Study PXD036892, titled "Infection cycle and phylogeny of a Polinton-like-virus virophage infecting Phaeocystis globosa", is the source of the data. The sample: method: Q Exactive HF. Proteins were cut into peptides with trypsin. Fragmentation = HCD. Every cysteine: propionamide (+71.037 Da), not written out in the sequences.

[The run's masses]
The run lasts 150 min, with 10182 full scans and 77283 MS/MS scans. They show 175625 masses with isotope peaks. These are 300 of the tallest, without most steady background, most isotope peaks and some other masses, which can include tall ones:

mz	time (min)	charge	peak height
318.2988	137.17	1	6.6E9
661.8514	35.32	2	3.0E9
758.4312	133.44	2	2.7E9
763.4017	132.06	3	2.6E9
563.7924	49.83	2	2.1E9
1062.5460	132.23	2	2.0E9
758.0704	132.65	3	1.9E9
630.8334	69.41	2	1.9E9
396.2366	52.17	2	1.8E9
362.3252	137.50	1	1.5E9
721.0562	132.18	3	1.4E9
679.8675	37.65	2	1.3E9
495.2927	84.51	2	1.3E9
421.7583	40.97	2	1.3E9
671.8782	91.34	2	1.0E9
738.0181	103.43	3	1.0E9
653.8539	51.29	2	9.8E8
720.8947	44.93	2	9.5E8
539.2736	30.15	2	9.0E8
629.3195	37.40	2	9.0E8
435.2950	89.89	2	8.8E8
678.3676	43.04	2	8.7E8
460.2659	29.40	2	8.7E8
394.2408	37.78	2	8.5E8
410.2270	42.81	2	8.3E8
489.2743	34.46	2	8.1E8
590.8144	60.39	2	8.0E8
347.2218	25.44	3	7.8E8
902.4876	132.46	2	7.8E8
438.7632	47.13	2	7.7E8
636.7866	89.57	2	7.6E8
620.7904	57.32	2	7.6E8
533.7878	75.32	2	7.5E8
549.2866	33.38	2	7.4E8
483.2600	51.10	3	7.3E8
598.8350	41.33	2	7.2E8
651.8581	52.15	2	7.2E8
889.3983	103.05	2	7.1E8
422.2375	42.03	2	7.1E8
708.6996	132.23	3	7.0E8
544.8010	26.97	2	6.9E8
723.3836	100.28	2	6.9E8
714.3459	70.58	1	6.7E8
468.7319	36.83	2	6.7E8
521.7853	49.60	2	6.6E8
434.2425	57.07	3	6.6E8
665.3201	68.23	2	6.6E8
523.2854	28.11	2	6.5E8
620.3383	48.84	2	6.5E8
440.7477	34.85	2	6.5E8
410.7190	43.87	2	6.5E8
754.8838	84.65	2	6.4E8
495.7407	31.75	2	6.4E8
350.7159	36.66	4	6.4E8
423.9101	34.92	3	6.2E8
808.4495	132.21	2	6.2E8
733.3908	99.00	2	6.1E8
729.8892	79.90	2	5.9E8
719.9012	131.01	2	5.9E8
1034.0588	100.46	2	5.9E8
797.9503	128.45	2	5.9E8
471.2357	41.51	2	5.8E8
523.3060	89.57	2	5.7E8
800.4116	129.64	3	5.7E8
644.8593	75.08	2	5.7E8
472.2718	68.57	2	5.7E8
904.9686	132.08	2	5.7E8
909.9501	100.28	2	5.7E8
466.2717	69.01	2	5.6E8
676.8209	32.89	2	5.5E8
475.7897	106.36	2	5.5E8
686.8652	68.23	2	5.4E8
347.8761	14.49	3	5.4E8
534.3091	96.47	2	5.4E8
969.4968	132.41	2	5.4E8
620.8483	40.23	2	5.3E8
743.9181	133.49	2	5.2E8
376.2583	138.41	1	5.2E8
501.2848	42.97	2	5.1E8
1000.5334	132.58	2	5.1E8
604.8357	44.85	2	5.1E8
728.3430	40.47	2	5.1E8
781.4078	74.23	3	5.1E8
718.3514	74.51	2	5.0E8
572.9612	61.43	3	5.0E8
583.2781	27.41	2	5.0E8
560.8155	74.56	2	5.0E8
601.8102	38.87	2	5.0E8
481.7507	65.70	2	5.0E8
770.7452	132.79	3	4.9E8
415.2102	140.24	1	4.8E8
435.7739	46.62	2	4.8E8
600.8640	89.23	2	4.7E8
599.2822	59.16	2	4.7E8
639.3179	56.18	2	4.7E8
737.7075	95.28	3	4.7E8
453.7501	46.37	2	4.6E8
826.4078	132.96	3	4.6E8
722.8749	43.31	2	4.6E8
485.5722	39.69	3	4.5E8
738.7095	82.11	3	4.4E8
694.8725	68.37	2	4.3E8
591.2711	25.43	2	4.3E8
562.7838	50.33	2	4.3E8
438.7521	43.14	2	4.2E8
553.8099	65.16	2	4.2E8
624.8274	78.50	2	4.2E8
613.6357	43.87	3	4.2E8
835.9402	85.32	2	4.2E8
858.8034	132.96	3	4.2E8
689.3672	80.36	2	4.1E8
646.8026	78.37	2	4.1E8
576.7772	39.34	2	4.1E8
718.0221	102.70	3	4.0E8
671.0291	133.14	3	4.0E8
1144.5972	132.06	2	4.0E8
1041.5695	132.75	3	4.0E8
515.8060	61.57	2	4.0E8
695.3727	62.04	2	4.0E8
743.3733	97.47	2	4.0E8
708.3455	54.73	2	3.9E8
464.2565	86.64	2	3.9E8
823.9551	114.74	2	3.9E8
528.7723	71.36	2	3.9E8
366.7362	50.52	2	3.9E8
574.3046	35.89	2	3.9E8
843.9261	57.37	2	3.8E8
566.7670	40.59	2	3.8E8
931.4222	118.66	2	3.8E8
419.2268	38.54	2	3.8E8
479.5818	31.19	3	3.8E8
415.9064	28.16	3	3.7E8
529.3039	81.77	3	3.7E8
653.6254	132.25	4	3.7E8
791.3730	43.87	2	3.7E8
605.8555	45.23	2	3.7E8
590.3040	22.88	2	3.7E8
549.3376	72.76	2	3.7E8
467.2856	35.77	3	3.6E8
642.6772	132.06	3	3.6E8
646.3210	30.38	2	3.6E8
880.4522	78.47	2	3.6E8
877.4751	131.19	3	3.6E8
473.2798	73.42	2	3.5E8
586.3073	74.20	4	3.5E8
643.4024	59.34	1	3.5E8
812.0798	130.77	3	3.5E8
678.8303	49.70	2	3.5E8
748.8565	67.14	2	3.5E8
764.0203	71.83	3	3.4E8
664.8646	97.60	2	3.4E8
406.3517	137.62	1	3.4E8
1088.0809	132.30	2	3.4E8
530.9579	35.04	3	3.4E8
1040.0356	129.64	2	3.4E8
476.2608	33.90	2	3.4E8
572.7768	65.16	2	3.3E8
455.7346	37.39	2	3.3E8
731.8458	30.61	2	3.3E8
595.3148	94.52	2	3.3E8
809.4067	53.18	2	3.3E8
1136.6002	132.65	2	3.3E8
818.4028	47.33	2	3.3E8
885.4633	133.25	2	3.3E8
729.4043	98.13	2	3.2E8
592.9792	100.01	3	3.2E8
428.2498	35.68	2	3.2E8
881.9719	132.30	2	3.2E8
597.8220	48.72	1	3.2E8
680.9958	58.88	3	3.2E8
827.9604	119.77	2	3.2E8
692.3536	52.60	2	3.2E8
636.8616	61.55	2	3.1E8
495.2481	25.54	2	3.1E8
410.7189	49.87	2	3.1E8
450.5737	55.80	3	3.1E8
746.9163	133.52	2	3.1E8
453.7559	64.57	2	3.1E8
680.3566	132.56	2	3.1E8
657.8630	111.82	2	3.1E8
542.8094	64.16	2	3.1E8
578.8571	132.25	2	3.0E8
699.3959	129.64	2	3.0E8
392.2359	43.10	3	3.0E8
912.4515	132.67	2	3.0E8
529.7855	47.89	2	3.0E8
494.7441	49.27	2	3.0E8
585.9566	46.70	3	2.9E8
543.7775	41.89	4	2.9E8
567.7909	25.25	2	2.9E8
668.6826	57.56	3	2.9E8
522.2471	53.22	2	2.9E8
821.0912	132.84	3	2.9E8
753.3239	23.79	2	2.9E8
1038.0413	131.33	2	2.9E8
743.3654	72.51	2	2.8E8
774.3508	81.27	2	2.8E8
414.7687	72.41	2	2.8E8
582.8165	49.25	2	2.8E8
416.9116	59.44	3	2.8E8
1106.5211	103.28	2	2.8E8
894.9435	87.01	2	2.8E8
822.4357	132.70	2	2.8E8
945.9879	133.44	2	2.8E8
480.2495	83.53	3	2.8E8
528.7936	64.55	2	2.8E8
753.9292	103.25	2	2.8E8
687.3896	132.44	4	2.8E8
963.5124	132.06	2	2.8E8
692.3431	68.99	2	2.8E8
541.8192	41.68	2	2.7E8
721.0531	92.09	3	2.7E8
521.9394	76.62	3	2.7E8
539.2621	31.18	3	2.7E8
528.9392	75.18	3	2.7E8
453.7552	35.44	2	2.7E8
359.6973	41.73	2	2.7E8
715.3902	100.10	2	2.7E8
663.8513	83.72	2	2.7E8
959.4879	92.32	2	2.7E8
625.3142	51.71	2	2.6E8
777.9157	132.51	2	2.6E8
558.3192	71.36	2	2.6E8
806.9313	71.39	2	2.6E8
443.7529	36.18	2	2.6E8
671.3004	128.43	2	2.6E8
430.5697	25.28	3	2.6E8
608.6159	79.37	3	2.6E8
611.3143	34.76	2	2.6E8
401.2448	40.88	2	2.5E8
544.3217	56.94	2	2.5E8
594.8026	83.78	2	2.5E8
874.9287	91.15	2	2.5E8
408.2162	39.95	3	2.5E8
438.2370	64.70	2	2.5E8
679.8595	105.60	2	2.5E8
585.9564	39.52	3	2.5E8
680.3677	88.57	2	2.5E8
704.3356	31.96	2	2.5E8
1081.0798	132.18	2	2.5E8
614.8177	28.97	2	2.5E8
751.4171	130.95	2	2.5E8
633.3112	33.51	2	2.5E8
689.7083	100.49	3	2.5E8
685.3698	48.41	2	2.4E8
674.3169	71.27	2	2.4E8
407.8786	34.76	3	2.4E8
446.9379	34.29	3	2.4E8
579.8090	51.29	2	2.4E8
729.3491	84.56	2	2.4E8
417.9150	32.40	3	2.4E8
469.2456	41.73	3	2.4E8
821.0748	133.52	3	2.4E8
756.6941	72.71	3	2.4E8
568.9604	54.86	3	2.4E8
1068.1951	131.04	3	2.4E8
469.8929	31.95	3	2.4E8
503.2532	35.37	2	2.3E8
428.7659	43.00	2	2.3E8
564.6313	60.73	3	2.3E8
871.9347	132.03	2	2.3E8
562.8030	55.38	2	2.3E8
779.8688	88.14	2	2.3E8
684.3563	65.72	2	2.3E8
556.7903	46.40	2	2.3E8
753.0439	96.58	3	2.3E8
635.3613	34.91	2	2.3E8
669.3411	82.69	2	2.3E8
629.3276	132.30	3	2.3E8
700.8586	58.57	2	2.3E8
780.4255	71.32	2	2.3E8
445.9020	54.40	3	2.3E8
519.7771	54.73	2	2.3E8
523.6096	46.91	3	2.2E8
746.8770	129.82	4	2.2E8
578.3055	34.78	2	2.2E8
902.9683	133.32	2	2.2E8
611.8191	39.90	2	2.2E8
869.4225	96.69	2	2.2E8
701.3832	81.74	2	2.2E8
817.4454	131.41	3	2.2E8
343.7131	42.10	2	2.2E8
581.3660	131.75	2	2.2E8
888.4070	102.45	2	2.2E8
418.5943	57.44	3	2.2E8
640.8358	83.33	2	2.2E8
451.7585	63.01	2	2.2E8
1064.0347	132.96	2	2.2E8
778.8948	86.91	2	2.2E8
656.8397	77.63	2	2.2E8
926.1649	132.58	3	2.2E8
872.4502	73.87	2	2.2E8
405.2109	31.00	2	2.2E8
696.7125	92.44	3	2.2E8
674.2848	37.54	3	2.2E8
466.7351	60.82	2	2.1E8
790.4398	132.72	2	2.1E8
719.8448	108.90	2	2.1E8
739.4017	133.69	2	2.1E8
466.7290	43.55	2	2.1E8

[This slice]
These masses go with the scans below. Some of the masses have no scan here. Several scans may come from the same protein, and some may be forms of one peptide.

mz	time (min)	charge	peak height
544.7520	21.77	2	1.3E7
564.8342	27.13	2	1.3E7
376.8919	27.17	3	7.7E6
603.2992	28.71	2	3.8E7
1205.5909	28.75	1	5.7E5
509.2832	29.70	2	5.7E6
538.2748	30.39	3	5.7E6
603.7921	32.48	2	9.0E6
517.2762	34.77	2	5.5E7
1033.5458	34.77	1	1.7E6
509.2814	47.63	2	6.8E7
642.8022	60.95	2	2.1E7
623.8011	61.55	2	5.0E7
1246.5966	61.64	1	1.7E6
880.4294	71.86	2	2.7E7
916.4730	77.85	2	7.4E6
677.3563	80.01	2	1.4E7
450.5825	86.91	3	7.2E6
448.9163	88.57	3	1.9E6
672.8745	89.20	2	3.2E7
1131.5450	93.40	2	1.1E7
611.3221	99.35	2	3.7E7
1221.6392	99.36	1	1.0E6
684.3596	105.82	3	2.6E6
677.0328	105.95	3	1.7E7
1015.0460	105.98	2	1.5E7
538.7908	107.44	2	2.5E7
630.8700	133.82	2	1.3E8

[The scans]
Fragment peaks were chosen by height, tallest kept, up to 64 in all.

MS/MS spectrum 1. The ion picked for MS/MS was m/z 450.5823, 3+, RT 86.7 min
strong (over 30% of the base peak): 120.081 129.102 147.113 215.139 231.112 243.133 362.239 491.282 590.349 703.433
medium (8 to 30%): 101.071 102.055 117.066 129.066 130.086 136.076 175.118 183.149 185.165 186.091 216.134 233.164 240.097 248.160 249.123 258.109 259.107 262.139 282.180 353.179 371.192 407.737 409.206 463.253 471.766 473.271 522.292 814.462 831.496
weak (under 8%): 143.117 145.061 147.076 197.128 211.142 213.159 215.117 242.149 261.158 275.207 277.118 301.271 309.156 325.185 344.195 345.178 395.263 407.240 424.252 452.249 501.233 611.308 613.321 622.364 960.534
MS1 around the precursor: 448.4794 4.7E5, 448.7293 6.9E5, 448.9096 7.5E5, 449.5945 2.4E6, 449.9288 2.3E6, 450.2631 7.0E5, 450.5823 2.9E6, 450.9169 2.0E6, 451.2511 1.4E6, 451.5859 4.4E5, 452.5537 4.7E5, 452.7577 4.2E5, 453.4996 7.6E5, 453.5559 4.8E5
Call: EFLEQLVESKK, probability 99%
Ions assigned:
imm(Q) 101.071
a1 102.055
imm(F) 120.081
y1-H2O 129.102
y1-NH3 130.086
y1 147.113
LV-CO internal 185.165
LV internal 213.159
LE-CO internal 215.139
SK internal 216.134
FL-CO internal 233.164
EQ-H2O internal 240.097
QL internal 242.149
LE internal 243.133
a2 249.123
EQ internal 258.109
b2-H2O 259.107
FL internal 261.158
y2 275.207
b2 277.118
ESK internal 345.178
LEQ-H2O internal 353.179
y3 362.239
LEQ internal 371.192
y7-H2O^2 407.240
y7-NH3^2 407.737
y8-H2O^2 471.766
y4-H2O 473.271
y4 491.282
b4-H2O 501.233
y5 590.349
y6 703.433
y7-NH3 814.462
y7 831.496
y8 960.534

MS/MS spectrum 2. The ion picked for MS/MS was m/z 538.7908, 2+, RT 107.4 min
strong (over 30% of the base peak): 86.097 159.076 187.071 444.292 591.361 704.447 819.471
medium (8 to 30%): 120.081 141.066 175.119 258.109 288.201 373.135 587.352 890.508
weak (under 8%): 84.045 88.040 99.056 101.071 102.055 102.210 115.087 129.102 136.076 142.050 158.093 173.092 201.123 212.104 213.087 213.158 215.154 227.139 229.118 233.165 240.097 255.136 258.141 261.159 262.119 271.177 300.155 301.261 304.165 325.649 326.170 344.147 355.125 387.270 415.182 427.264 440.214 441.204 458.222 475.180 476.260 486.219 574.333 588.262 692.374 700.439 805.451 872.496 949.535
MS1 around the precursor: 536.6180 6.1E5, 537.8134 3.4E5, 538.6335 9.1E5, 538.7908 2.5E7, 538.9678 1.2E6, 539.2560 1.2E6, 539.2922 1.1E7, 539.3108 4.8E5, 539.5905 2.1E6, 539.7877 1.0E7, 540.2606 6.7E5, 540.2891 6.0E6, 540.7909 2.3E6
Call: unknown

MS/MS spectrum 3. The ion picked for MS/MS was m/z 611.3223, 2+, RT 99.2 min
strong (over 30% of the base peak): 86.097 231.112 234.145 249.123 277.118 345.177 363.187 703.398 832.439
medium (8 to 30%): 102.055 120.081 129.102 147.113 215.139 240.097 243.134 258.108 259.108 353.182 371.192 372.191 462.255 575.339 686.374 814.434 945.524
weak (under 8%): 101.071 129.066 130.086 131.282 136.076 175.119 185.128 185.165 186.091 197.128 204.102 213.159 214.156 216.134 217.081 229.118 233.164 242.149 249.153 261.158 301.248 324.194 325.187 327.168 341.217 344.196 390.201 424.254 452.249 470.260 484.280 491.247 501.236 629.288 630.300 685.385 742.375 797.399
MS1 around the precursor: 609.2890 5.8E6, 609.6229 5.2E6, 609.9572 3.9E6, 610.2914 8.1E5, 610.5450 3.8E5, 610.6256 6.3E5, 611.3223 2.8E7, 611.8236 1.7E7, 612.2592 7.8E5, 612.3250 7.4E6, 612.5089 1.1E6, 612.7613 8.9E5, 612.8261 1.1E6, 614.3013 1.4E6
Relative to scan 1, the neutral mass is about 128.10 Da lighter. Recurring here: that scan's b2 and y1. Shifted by that mass: that scan's y3 to 234.145 (y2 here), y4 to 363.187 (y3 here), y5 to 462.255 (y4 here), y6 to 575.339 (y5 here), y7 to 703.398 (y6 here).
Call: EFLEQLVESK, probability 99%
Ions assigned:
imm(L/I) 86.097
imm(Q) 101.071
a1 102.055
imm(F) 120.081
y1-H2O 129.102
y1-NH3 130.086
y1 147.113
LV-CO internal 185.165
LV internal 213.159
QL-CO internal 214.156
LE-CO internal 215.139
y2-H2O 216.134
ES internal 217.081
VE internal 229.118
FL-CO internal 233.164
y2 234.145
EQ-H2O internal 240.097
QL internal 242.149
LE internal 243.134
a2 249.123
EQ internal 258.108
b2-H2O 259.108
FL internal 261.158
b2 277.118
QLV internal 341.217
y3-H2O 345.177
LEQ-H2O internal 353.182
y3 363.187
LEQ internal 371.192
b3-H2O 372.191
b3 390.201
y4 462.255
EQLV internal 470.260
b4-H2O 501.236
y5 575.339
b5-H2O 629.288
y6-H2O 685.385
y6-NH3 686.374
y6 703.398
b6-H2O 742.375
y7-H2O 814.434
y7 832.439
y8 945.524

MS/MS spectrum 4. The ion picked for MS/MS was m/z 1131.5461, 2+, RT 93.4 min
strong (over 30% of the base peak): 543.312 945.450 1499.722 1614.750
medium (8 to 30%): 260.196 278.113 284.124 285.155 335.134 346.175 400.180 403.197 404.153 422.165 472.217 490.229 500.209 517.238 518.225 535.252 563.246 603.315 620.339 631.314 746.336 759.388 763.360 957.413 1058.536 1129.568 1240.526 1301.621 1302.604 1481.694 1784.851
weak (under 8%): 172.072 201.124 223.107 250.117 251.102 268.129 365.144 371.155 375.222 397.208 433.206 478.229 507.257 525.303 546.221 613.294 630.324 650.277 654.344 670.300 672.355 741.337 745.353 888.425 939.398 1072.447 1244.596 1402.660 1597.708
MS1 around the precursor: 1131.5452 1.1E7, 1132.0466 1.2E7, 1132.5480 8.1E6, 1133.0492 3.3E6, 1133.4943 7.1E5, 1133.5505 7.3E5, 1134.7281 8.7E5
Call: LSYNGIDPTGN(-nh3)ALAESETADLK, probability 65%
Ions assigned:
NG internal 172.072
b2 201.124
SY-CO internal 223.107
YN-CO internal 250.117
SY internal 251.102
y2 260.196
YN internal 278.113
NGI internal 285.155
YNG internal 335.134
b3-H2O 346.175
SYN internal 365.144
DPTG internal 371.155
y3 375.222
NGID internal 400.180
SYNG internal 422.165
b4 478.229
a5 507.257
b5-H2O 517.238
b5-NH3 518.225
b5 535.252
b6-H2O 630.324
b6-NH3 631.314
b7-H2O 745.353
b7-NH3 746.336
b7 763.360
y9-H2O 945.450
y10-H2O 1058.536
y11-H2O 1129.568
y12 1244.596
y13 1301.621
y14 1402.660
b15-H2O 1481.694
y16-NH3 1597.708
y16 1614.750
y18 1784.851

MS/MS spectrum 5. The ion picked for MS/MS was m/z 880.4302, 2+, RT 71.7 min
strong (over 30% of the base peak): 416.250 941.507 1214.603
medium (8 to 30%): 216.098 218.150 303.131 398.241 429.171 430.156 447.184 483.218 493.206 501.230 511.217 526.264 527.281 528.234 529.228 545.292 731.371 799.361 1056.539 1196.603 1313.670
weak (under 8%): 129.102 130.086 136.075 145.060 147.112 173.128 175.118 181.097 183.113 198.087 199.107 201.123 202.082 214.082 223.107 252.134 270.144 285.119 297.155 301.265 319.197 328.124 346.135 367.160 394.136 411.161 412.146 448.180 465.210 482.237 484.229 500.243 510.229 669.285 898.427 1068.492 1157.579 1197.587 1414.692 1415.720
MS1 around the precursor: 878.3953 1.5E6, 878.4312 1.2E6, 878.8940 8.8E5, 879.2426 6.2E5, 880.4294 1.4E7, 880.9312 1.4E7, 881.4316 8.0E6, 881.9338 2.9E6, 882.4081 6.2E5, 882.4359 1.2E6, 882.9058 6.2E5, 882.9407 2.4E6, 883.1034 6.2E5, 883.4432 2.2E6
Call: no confident match

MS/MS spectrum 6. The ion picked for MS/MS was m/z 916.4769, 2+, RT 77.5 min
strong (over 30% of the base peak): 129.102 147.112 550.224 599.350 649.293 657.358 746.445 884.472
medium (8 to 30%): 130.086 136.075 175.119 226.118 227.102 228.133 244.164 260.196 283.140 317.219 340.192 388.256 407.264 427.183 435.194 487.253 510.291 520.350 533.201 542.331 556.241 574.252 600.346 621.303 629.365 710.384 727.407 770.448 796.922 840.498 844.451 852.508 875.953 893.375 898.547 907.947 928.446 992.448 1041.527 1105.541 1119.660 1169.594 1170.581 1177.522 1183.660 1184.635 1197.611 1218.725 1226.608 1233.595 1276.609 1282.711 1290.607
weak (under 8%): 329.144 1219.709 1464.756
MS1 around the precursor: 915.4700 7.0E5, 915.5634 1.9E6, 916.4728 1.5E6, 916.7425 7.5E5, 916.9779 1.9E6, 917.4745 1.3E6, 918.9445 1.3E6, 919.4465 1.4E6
Call: RYDDIPMVLQGPGAGLK at M+2, probability 80% / RYDDIPMVLQ(deam)GPGAGLK at M+1, probability 10%
Ions assigned (top candidate):
y1-H2O 129.102
y1-NH3 130.086
imm(Y) 136.075
y1 147.112
PGA internal 226.118
y2 260.196
QGP internal 283.140
y3 317.219
y4 388.256
b3 435.194
b4-NH3 533.201
y6 542.331
b4 550.224
y7 599.350
y8-NH3 710.384
y8 727.407
y9 840.498

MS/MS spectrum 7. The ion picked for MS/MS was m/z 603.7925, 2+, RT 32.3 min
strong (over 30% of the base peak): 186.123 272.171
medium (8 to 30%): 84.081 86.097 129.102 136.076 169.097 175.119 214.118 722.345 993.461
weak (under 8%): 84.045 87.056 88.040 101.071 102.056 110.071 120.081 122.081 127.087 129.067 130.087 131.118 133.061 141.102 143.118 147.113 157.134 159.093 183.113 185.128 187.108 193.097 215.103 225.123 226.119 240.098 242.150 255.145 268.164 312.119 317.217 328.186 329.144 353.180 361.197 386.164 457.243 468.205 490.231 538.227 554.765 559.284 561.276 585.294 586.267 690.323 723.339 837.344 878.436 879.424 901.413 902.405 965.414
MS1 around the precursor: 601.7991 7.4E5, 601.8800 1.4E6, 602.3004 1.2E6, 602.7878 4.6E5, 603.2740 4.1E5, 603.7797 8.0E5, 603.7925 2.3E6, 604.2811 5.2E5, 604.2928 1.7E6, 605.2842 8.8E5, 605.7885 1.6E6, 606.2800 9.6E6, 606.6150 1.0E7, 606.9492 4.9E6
Call: NVN(deam)GVYTADPR, probability 99%
Ions assigned:
a1 87.056
imm(D) 88.040
imm(Y) 136.076
y1 175.119
a2 186.123
VN(deam)-CO internal 187.108
b2 214.118
VN(deam) internal 215.103
y2-NH3 255.145
y2 272.171
b3-NH3 312.119
b3 329.144
b4 386.164
b5-NH3 468.205
y5 559.284
y6 722.345
y8 878.436
y9 993.461

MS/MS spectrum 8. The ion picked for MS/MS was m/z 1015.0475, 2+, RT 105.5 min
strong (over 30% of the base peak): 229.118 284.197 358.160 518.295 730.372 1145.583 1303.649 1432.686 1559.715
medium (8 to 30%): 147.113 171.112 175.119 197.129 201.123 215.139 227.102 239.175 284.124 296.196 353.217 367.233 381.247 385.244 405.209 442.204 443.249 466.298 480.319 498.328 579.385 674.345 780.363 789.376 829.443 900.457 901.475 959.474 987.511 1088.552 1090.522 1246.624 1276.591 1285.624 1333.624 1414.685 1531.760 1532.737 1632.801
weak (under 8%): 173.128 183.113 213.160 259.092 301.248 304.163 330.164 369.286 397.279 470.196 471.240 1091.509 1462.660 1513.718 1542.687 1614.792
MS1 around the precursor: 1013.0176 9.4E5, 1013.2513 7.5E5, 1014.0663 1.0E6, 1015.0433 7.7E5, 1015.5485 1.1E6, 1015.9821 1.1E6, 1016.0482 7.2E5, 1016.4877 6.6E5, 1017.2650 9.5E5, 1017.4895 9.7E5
Call: VALLTVEGTGTSAVPDLTER, probability 99%
Ions assigned:
b2 171.112
TV-CO internal 173.128
y1 175.119
TV-H2O internal 183.113
VP internal 197.129
TV internal 201.123
LT internal 215.139
VE internal 229.118
b3 284.197
y2 304.163
TVE internal 330.164
a4 369.286
b4 397.279
y3 405.209
LTVE internal 443.249
b5-H2O 480.319
b5 498.328
y4 518.295
b6-H2O 579.385
y6 730.372
y7 829.443
y9 987.511
y10 1088.552
y11 1145.583
y12 1246.624
y13-H2O 1285.624
y13 1303.649
y14-H2O 1414.685
y14 1432.686
y15 1531.760
y16-H2O 1614.792
y16 1632.801

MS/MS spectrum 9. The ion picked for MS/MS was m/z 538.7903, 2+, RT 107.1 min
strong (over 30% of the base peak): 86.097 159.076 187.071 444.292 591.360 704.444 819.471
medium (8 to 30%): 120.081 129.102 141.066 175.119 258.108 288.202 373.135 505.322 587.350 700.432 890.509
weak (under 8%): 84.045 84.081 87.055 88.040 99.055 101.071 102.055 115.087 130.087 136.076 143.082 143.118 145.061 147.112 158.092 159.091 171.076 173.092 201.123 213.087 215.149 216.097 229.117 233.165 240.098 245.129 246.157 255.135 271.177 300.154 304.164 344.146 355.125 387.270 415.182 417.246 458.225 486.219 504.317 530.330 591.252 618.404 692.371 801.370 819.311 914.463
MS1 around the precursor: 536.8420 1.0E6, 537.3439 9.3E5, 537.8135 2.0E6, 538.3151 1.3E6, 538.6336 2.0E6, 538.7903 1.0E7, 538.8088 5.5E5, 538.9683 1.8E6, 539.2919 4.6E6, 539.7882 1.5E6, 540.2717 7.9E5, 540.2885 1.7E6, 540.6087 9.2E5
Call: unidentified

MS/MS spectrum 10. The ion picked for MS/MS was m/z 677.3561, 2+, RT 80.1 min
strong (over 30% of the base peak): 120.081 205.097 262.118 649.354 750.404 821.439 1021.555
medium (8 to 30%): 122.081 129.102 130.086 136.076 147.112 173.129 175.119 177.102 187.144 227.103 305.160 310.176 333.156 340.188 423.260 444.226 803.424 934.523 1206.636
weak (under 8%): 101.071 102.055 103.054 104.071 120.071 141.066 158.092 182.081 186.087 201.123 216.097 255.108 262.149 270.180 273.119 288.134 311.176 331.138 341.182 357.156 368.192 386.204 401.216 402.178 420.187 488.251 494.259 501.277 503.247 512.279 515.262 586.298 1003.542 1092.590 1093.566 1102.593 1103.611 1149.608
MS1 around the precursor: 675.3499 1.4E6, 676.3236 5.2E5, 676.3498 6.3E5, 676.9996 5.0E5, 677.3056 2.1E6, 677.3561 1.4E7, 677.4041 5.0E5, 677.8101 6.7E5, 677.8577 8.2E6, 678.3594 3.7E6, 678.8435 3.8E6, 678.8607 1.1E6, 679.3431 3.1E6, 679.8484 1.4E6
Call: FGGASLATPELYK, probability 99%
Ions assigned:
imm(E) 102.055
imm(F) 120.081
y1-H2O 129.102
y1-NH3 130.086
imm(Y) 136.076
y1 147.112
SL-CO internal 173.129
a2 177.102
GGA internal 186.087
SL internal 201.123
b2 205.097
GAS internal 216.097
PE internal 227.103
b3 262.118
GGAS internal 273.119
a4 305.160
y2 310.176
b4 333.156
PEL internal 340.188
b5-H2O 402.178
b5 420.187
y3 423.260
PELY internal 503.247
b6-H2O 515.262
b7-H2O 586.298
y5 649.354
y6 750.404
y7-H2O 803.424
y7 821.439
y8 934.523
y9-H2O 1003.542
y9 1021.555
y10 1092.590
y11 1149.608
y12 1206.636

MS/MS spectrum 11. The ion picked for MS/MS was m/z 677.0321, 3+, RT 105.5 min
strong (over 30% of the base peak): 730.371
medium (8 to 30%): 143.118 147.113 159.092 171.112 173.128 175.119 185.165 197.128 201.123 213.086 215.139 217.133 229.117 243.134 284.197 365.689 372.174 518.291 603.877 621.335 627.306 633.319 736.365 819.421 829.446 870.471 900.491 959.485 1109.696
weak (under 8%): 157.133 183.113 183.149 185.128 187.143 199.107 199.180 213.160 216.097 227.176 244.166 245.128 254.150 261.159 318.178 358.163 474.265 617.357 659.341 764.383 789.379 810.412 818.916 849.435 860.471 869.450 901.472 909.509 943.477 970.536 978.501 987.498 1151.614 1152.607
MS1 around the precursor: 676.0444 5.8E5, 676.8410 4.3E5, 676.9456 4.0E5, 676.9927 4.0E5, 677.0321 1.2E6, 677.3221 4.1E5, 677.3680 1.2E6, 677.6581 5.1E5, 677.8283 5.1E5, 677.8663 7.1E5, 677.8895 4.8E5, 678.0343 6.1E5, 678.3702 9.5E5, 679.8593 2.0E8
Same neutral mass as scan 8, at another charge and at about the same time. Shared peaks include scan 8's b2, b3, y1, y4, y6, y7 and y9.
Call: VALLTVEGTGTSAVPDLTER, probability 90%
Ions assigned:
a2 143.118
b2 171.112
y1 175.119
GTG internal 216.097
b3 284.197
y6^2 365.689
y4 518.291
y5 633.319
y6 730.371
y7 829.446
y9 987.498

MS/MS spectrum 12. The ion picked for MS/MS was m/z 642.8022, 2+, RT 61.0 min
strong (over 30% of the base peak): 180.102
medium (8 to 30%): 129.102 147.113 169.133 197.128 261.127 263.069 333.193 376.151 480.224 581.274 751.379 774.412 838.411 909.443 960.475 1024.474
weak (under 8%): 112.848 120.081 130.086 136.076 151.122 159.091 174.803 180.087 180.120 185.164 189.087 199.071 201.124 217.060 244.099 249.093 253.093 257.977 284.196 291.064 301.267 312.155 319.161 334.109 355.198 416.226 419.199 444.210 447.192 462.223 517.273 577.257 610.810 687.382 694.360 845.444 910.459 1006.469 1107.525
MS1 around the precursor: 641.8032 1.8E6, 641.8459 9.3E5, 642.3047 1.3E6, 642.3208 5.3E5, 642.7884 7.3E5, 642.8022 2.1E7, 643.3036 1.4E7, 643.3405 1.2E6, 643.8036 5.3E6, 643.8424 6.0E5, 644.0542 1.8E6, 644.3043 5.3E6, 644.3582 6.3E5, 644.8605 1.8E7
Call: LM(ox)DASGITM(ox)WK, probability 99%
Ions assigned:
y1-H2O 129.102
y1-NH3 130.086
y1 147.113
imm(W) 159.091
b2-CH4SO 197.128
b2 261.127
b3-CH4SO 312.155
y2 333.193
M(ox)DA internal 334.109
b3 376.151
y3-CH4SO 416.226
b4 447.192
y3 480.224
y4-CH4SO 517.273
y10-H2O^2 577.257
y4 581.274
y6-CH4SO 687.382
y5 694.360
y6 751.379
y7-CH4SO 774.412
y7 838.411
y8 909.443
y9-CH4SO 960.475
y9-H2O 1006.469
y9 1024.474

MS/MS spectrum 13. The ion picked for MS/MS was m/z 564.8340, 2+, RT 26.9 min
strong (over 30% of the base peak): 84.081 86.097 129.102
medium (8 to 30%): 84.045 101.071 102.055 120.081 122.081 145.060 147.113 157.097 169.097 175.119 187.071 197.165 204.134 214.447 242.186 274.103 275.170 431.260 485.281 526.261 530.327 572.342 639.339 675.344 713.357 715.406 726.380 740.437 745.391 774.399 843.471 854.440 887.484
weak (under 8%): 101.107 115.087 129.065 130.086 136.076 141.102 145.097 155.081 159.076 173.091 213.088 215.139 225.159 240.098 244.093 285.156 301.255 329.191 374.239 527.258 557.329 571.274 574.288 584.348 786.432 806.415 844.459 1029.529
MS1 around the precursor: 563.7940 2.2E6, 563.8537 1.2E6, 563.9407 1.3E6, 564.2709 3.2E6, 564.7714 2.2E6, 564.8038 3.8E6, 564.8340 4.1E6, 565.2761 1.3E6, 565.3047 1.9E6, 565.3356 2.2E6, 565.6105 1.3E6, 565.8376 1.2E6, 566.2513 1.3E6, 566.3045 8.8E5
Call: KLLTDPSVAGK, probability 99%
Ions assigned:
imm(K-NH3) 84.081
imm(L/I) 86.097
a1 101.107
y1-H2O 129.102
y1-NH3 130.086
y1 147.113
y2 204.134
b2-NH3 225.159
b2 242.186
y3 275.170
y4 374.239
y8 774.399
y9 887.484

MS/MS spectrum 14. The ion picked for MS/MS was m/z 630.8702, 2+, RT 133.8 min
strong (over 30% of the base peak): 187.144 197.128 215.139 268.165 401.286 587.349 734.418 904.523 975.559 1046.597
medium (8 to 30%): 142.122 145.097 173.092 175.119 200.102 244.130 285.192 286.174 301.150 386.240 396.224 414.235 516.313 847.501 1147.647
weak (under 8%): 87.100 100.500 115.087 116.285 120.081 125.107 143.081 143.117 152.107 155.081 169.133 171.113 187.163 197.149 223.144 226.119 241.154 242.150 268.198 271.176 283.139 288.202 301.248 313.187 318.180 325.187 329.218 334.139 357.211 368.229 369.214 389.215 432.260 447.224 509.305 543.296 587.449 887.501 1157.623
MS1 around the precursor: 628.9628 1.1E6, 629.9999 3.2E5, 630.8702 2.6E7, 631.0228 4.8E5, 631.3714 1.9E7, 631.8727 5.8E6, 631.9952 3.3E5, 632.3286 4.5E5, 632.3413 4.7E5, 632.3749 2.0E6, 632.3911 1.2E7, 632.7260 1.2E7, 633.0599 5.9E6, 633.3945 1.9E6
Call: unknown

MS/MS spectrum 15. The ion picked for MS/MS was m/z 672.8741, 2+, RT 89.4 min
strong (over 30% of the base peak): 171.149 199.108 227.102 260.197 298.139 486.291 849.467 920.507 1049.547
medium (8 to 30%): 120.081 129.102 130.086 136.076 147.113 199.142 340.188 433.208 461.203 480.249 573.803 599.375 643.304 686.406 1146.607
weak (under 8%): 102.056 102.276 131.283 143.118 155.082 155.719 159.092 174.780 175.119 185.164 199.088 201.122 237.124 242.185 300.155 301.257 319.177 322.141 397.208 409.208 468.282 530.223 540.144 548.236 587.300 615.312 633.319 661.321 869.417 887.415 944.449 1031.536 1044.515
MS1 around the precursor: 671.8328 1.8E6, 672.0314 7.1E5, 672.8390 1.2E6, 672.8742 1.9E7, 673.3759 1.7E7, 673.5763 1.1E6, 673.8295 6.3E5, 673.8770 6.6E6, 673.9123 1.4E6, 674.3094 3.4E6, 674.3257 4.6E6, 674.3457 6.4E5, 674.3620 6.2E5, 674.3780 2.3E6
Call: VVPEAYSIPELK, probability 99%
Ions assigned:
imm(E) 102.056
y1-H2O 129.102
y1-NH3 130.086
imm(Y) 136.076
y1 147.113
a2 171.149
PE-CO internal 199.108
b2 199.142
SI internal 201.122
PE internal 227.102
y2-H2O 242.185
y2 260.197
PEA internal 298.139
AYS internal 322.141
IPE internal 340.188
VPEA internal 397.208
PEAY internal 461.203
y4-H2O 468.282
y4 486.291
PEAYS internal 548.236
y10^2 573.803
y5 599.375
PEAYSI internal 661.321
y6 686.406
y7 849.467
y8 920.507
y9-H2O 1031.536
y9 1049.547
y10 1146.607

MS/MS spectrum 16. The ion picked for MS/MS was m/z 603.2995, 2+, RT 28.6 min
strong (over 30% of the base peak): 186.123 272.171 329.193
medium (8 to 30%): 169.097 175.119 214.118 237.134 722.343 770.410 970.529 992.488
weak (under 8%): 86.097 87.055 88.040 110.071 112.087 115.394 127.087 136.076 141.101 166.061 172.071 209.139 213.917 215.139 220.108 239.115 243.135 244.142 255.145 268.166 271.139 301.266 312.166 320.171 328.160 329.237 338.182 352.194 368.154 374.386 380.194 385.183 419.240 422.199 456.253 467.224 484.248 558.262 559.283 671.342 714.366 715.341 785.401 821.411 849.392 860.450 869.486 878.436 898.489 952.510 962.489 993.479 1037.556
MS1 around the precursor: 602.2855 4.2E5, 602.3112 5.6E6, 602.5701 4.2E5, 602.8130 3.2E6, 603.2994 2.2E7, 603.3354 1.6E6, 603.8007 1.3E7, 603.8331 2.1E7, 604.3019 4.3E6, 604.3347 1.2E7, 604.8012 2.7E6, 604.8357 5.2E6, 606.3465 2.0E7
Against scan 7, the neutral mass is about 0.99 Da lighter. Shared peaks include scan 7's b2, y1, y2, y5, y6 and y8. Moved by the same mass: scan 7's b3 to 328.160, b4 to 385.183.
Call: NVNGVYTADPR, probability 99%
Ions assigned:
a1 87.055
imm(D) 88.040
imm(R-NH3) 112.087
imm(Y) 136.076
NG internal 172.071
y1 175.119
a2 186.123
b2 214.118
y2-NH3 255.145
y5-H2O^2 271.139
y2 272.171
b3 328.160
b4-NH3 368.154
b4 385.183
a5 456.253
b5-NH3 467.224
b5 484.248
y5 559.283
y6 722.343
y7 821.411
y8 878.436
Probable co-eluting peptide: VHTVVLNDPGR/2 at m/z 603.83, with b2 237.134, y3 329.193, b3 338.182, y5 558.262, y6 671.342, y7 770.410, y8 869.486, y9 970.529

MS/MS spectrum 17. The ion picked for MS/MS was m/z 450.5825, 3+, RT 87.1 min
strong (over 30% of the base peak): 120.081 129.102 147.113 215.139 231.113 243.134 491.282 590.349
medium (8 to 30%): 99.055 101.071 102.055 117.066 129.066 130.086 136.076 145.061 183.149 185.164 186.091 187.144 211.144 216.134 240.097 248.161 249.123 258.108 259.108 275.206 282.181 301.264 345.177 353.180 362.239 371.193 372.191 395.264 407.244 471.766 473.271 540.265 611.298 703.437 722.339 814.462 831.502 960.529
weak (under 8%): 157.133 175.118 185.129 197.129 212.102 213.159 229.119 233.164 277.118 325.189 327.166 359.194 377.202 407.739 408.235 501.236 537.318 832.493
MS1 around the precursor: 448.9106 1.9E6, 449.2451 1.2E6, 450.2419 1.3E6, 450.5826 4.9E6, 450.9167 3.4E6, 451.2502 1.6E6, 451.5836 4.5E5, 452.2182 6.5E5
The same precursor as scan 1 and at about the same time. Shared peaks include scan 1's y1, y2, y3, y4, y5, y6, y7 and y8.
Call: EFLEQLVESKK, probability 99%
Ions assigned:
imm(Q) 101.071
a1 102.055
imm(F) 120.081
y1-H2O 129.102
y1-NH3 130.086
y1 147.113
LV-CO internal 185.164
LV internal 213.159
LE-CO internal 215.139
SK internal 216.134
VE internal 229.119
EQ-H2O internal 240.097
LE internal 243.134
a2 249.123
EQ internal 258.108
b2-H2O 259.108
y2 275.206
b2 277.118
ESK-H2O internal 327.166
ESK internal 345.177
LEQ-H2O internal 353.180
y3 362.239
LEQ internal 371.193
b3-H2O 372.191
y7-H2O^2 407.244
y7-NH3^2 407.739
y8-H2O^2 471.766
y4-H2O 473.271
y4 491.282
b4-H2O 501.236
y9^2 537.318
y5 590.349
y6 703.437
y7-NH3 814.462
y7 831.502
y8 960.529

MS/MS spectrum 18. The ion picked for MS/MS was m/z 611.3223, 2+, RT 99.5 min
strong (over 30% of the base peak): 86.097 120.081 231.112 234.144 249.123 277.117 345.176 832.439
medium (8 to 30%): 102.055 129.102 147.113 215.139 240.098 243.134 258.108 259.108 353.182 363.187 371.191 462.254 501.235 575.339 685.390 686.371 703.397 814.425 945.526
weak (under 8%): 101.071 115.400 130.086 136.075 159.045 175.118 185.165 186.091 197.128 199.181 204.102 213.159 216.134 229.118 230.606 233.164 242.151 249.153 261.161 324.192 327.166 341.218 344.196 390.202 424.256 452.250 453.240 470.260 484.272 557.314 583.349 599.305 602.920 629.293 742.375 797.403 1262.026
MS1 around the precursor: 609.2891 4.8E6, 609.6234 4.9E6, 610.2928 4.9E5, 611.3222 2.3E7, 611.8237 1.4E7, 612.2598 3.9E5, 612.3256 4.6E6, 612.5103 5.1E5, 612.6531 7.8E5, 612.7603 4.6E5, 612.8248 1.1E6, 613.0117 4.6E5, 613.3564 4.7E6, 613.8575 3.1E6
The same precursor as scan 3 and at about the same time. The peaks in common include that scan's y1, y2, y3, y4, y5, y6, y7 and y8.
Call: EFLEQLVESK, probability 99%
Ions assigned:
imm(L/I) 86.097
imm(Q) 101.071
a1 102.055
imm(F) 120.081
y1-H2O 129.102
y1-NH3 130.086
y1 147.113
LV-CO internal 185.165
LV internal 213.159
LE-CO internal 215.139
y2-H2O 216.134
VE internal 229.118
FL-CO internal 233.164
y2 234.144
EQ-H2O internal 240.098
QL internal 242.151
LE internal 243.134
a2 249.123
EQ internal 258.108
b2-H2O 259.108
FL internal 261.161
b2 277.117
QLV internal 341.218
y3-H2O 345.176
LEQ-H2O internal 353.182
y3 363.187
LEQ internal 371.191
b3 390.202
y4 462.254
EQLV internal 470.260
b4-H2O 501.235
y5 575.339
b5-H2O 629.293
y6-H2O 685.390
y6-NH3 686.371
y6 703.397
b6-H2O 742.375
y7-H2O 814.425
y7 832.439
y8 945.526

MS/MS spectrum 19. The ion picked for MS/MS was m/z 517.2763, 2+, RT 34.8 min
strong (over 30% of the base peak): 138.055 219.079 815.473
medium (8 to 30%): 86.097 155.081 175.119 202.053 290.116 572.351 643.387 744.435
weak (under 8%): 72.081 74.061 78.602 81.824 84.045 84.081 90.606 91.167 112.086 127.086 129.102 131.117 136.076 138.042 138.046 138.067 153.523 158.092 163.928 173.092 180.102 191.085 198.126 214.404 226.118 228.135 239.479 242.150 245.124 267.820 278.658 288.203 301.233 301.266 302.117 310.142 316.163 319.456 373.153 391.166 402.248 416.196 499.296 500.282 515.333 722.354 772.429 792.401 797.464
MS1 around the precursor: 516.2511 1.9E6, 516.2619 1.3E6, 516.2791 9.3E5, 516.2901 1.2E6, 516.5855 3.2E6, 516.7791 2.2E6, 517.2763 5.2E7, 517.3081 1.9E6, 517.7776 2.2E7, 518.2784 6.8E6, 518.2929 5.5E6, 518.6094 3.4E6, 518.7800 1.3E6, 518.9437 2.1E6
Call: AM(ox)ATAGINIR, probability 99%
Ions assigned:
imm(T) 74.061
imm(L/I) 86.097
imm(R-NH3) 112.086
b2-CH4SO 155.081
y1-NH3 158.092
AT internal 173.092
y1 175.119
a2 191.085
b2 219.079
b3-CH4SO 226.118
IN internal 228.135
AGI internal 242.150
y2 288.203
b3 290.116
b4-H2O 373.153
b4 391.166
y3 402.248
y4 515.333
y5 572.351
y6 643.387
y7 744.435
y8-H2O 797.464
y8 815.473

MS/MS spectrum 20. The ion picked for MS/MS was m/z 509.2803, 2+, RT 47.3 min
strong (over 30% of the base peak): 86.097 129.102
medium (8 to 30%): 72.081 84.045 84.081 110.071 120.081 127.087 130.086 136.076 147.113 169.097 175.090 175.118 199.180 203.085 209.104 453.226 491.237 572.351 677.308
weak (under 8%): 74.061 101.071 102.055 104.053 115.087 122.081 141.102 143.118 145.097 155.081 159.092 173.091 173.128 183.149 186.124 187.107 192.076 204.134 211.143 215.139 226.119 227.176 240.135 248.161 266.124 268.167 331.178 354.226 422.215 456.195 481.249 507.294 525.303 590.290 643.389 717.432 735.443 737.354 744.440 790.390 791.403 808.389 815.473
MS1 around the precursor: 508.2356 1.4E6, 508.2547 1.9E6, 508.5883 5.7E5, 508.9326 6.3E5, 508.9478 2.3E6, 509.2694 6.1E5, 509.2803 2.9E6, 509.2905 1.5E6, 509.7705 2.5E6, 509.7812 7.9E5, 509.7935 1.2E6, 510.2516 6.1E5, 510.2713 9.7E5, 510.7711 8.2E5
Against scan 19, the neutral mass is about 15.99 Da lighter. The peaks in common include scan 19's y1, y5, y6, y7 and y8. Moved by the same mass: scan 19's b2 to 203.085.
Call: AMATAGINIR, probability 98%
Ions assigned:
imm(T) 74.061
imm(L/I) 86.097
imm(M) 104.053
a2 175.090
y1 175.118
b2 203.085
y5 572.351
y6 643.389
y7 744.440
y8 815.473

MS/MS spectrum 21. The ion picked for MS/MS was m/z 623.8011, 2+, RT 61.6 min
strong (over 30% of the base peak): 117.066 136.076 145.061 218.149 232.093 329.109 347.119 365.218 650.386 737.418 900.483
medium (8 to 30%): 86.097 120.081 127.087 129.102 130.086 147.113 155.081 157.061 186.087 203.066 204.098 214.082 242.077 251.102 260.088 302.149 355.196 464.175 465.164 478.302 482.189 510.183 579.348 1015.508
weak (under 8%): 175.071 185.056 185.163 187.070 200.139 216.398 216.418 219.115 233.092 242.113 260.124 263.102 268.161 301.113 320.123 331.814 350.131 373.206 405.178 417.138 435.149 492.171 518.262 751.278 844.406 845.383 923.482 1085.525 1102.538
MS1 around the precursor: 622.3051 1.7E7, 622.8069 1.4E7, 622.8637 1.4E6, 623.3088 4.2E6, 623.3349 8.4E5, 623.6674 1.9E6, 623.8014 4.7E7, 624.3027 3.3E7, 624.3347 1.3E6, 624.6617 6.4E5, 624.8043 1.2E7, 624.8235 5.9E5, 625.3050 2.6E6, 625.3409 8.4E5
Call: SGSDYSATIFAK, probability 99%
Ions assigned:
imm(L/I) 86.097
a2 117.066
imm(F) 120.081
y1-H2O 129.102
y1-NH3 130.086
imm(Y) 136.076
b2 145.061
y1 147.113
SD-CO internal 175.071
SD-H2O internal 185.056
y2-H2O 200.139
SD internal 203.066
a3 204.098
b3-H2O 214.082
y2 218.149
b3 232.093
YS-H2O internal 233.092
GSD-H2O internal 242.077
SAT-H2O internal 242.113
YS internal 251.102
GSD internal 260.088
SAT internal 260.124
b4-H2O 329.109
b4 347.119
y3 365.218
SATI internal 373.206
y4 478.302
a5 482.189
b5-H2O 492.171
b5 510.183
y5 579.348
y6 650.386
y7 737.418
y8 900.483
y9 1015.508
y10 1102.538

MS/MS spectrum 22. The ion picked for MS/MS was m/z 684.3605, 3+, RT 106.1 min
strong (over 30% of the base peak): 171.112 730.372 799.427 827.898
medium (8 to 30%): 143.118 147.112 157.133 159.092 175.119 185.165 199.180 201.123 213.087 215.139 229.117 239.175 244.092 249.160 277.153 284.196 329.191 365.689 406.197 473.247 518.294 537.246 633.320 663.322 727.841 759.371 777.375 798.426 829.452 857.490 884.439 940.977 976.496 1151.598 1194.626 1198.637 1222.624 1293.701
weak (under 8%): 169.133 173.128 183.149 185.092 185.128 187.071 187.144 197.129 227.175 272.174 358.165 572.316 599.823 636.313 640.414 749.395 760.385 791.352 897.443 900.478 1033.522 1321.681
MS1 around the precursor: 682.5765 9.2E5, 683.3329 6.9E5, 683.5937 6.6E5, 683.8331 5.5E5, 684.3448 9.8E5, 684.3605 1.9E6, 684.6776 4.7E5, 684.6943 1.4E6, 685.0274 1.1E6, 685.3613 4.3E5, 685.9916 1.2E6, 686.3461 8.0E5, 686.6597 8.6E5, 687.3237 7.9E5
Against scan 8, the neutral mass is about 21.98 Da heavier. Recurring here: scan 8's b2, b3, y1, y4 and y6.
Call: VALLTVEGTGTSAVPDLTER with a sodium ion in place of a proton (+21.982 Da); the site is not settled, probability 90%
Ions assigned:
a2 143.118
AL-CO internal 157.133
VP-CO internal 169.133
b2 171.112
TV-CO internal 173.128
y1 175.119
PD-CO internal 185.092
AL internal 185.128
LT-CO internal 187.144
VP internal 197.129
LL-CO internal 199.180
TV internal 201.123
PD internal 213.087
LT internal 215.139
LL internal 227.175
DL internal 229.117
b3 284.196
y6^2 365.689
y4 518.294
y5 633.320
y14^2 727.841
y6 730.372
y15^2 777.375
y16^2 827.898
y17^2 884.439
y8 900.478
y18^2 940.977
y19^2 976.496
b12 1151.598
a13 1194.626
b13 1222.624
a14 1293.701
b14 1321.681

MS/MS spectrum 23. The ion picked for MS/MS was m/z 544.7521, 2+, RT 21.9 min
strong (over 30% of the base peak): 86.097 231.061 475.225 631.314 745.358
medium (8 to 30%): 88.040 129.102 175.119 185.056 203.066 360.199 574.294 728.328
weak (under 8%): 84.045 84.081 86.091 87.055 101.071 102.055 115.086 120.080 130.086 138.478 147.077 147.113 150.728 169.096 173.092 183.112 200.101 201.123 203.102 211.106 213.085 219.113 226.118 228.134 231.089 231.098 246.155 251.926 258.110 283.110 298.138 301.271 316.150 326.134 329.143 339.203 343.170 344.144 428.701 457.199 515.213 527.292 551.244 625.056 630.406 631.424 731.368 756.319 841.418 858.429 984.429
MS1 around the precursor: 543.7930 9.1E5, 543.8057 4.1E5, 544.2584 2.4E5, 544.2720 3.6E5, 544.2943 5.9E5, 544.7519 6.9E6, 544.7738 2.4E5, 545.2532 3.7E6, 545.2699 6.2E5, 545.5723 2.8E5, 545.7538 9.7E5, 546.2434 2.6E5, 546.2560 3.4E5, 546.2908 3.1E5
Call: DDLNGVDNAR, probability 99%
Ions assigned:
imm(L/I) 86.097
imm(N) 87.055
a1 88.040
y1 175.119
a2 203.066
LN internal 228.134
b2 231.061
y2 246.155
a3 316.150
b3-H2O 326.134
VDN internal 329.143
y3-NH3 343.170
b3 344.144
y3 360.199
y4 475.225
b5 515.213
y5 574.294
y6 631.314
y7-NH3 728.328
y7 745.358
y8-NH3 841.418

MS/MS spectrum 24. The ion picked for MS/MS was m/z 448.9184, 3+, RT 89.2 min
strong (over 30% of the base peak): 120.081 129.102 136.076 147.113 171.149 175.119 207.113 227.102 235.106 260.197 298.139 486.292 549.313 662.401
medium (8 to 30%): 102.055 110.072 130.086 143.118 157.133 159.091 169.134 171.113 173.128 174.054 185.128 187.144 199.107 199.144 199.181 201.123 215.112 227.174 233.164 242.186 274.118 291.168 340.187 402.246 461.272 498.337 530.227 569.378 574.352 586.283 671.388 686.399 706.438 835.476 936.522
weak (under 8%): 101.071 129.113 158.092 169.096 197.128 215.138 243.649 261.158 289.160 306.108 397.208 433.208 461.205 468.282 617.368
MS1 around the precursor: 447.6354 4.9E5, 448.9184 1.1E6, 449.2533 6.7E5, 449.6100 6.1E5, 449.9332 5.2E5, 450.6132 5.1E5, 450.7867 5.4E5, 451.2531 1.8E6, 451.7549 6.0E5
The same neutral mass as scan 15, in a different charge state and at about the same time. Recurring here: that scan's b2, y1, y2 and y4.
Call: VVPEAYSIPELK, probability 90%
Ions assigned:
imm(E) 102.055
y1-H2O 129.102
y1-NH3 130.086
imm(Y) 136.076
y1 147.113
a2 171.149
b2 199.144
y2-H2O 242.186
y4^2 243.649
y2 260.197
PEA internal 298.139
IPE internal 340.187
VPEA internal 397.208
PEAY internal 461.205
y4-H2O 468.282
y4 486.292

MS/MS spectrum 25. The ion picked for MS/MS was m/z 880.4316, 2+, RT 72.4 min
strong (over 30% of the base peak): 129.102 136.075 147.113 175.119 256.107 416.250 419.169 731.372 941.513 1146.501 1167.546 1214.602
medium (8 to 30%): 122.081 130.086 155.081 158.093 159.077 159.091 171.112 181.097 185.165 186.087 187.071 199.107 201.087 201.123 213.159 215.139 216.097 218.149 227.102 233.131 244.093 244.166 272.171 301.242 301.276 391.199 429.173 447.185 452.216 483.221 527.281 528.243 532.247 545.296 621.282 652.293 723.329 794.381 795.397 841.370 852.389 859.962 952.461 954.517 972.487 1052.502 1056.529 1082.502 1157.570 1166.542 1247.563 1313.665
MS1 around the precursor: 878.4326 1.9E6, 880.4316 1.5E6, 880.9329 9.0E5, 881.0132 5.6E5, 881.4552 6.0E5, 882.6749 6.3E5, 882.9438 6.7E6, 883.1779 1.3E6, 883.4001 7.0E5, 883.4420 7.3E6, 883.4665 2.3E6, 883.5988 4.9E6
Call: no confident match

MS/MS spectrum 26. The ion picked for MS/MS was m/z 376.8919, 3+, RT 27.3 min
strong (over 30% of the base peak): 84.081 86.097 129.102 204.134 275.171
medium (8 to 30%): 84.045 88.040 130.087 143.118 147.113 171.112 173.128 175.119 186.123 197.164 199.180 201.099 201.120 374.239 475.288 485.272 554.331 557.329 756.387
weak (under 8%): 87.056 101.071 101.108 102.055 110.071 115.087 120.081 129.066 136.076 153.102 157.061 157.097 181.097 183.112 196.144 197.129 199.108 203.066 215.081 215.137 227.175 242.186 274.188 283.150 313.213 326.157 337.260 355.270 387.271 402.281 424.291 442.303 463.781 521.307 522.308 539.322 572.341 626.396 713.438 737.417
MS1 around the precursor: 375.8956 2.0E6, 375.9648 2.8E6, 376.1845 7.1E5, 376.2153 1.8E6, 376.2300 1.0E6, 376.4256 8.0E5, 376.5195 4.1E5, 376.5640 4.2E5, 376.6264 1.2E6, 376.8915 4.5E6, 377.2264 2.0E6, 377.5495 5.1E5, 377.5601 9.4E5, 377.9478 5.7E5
The same neutral mass as scan 13, at another charge and at about the same time. Shared peaks include scan 13's b2, y1, y2, y3 and y4.
Call: KLLTDPSVAGK, probability 99%
Ions assigned:
imm(K-NH3) 84.081
imm(L/I) 86.097
imm(D) 88.040
a1 101.108
y1-H2O 129.102
y1-NH3 130.087
y1 147.113
y2-H2O 186.123
y2 204.134
b2 242.186
y3 275.171
b3-H2O 337.260
b3 355.270
y4 374.239
b7-H2O 737.417
y8-H2O 756.387

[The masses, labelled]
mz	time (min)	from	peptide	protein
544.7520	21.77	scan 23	DDLNGVDNAR	ACT domain-containing protein (A0A7S0I2V6)
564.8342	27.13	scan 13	KLLTDPSVAGK	ACT domain-containing protein (A0A7S0I2V6)
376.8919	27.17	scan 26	KLLTDPSVAGK	ACT domain-containing protein (A0A7S0I2V6)
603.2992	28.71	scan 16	NVNGVYTADPR	ACT domain-containing protein (A0A7S0I2V6)
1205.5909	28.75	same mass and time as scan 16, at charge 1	NVNGVYTADPR	ACT domain-containing protein (A0A7S0I2V6)
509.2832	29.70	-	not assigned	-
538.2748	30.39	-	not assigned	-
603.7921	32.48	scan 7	NVN(deam)GVYTADPR	ACT domain-containing protein (A0A7S0I2V6)
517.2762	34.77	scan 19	AM(ox)ATAGINIR	ACT domain-containing protein (A0A7S0I2V6)
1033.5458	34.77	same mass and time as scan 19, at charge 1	AM(ox)ATAGINIR	ACT domain-containing protein (A0A7S0I2V6)
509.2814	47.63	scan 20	AMATAGINIR	ACT domain-containing protein (A0A7S0I2V6)
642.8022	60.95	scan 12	LM(ox)DASGITM(ox)WK	ACT domain-containing protein (A0A7S0I2V6)
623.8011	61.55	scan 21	SGSDYSATIFAK	ACT domain-containing protein (A0A7S0I2V6)
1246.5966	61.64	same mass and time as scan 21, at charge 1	SGSDYSATIFAK	ACT domain-containing protein (A0A7S0I2V6)
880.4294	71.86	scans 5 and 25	not assigned	-
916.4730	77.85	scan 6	RYDDIPMVLQGPGAGLK at M+2 (uncertain)	ACT domain-containing protein (A0A7S0I2V6)
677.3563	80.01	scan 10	FGGASLATPELYK	ACT domain-containing protein (A0A7S0I2V6)
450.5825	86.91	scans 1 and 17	EFLEQLVESKK	ACT domain-containing protein (A0A7S0I2V6)
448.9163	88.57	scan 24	VVPEAYSIPELK	ACT domain-containing protein (A0A7S0I2V6)
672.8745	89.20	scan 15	VVPEAYSIPELK	ACT domain-containing protein (A0A7S0I2V6)
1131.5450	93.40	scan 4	LSYNGIDPTGN(-nh3)ALAESETADLK (uncertain)	ACT domain-containing protein (A0A7S0I2V6), if the peptide is right
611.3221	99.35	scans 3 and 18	EFLEQLVESK	ACT domain-containing protein (A0A7S0I2V6)
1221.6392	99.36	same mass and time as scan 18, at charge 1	EFLEQLVESK	ACT domain-containing protein (A0A7S0I2V6)
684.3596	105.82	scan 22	VALLTVEGTGTSAVPDLTER with a sodium ion in place of a proton (+21.982 Da) (unlocalised)	ACT domain-containing protein (A0A7S0I2V6)
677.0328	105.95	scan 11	VALLTVEGTGTSAVPDLTER	ACT domain-containing protein (A0A7S0I2V6)
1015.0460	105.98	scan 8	VALLTVEGTGTSAVPDLTER	ACT domain-containing protein (A0A7S0I2V6)
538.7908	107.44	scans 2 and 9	not assigned	-
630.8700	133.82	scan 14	not assigned	-

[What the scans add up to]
- Scans 1, 3, 6, 7, 8, 10, 11, 12, 13, 15, 16, 17, 18, 19, 20, 21, 22, 23, 24 and 26: 12 peptides of ACT domain-containing protein (PANT1444_LOCUS19853, A0A7S0I2V6, Phaeocystis antarctica). These scans cover residues 27-39, 258-303, 383-402, 487-496, 548-568, 751-760 and 871-887 of its 914 residues. Scan 4 may belong here too.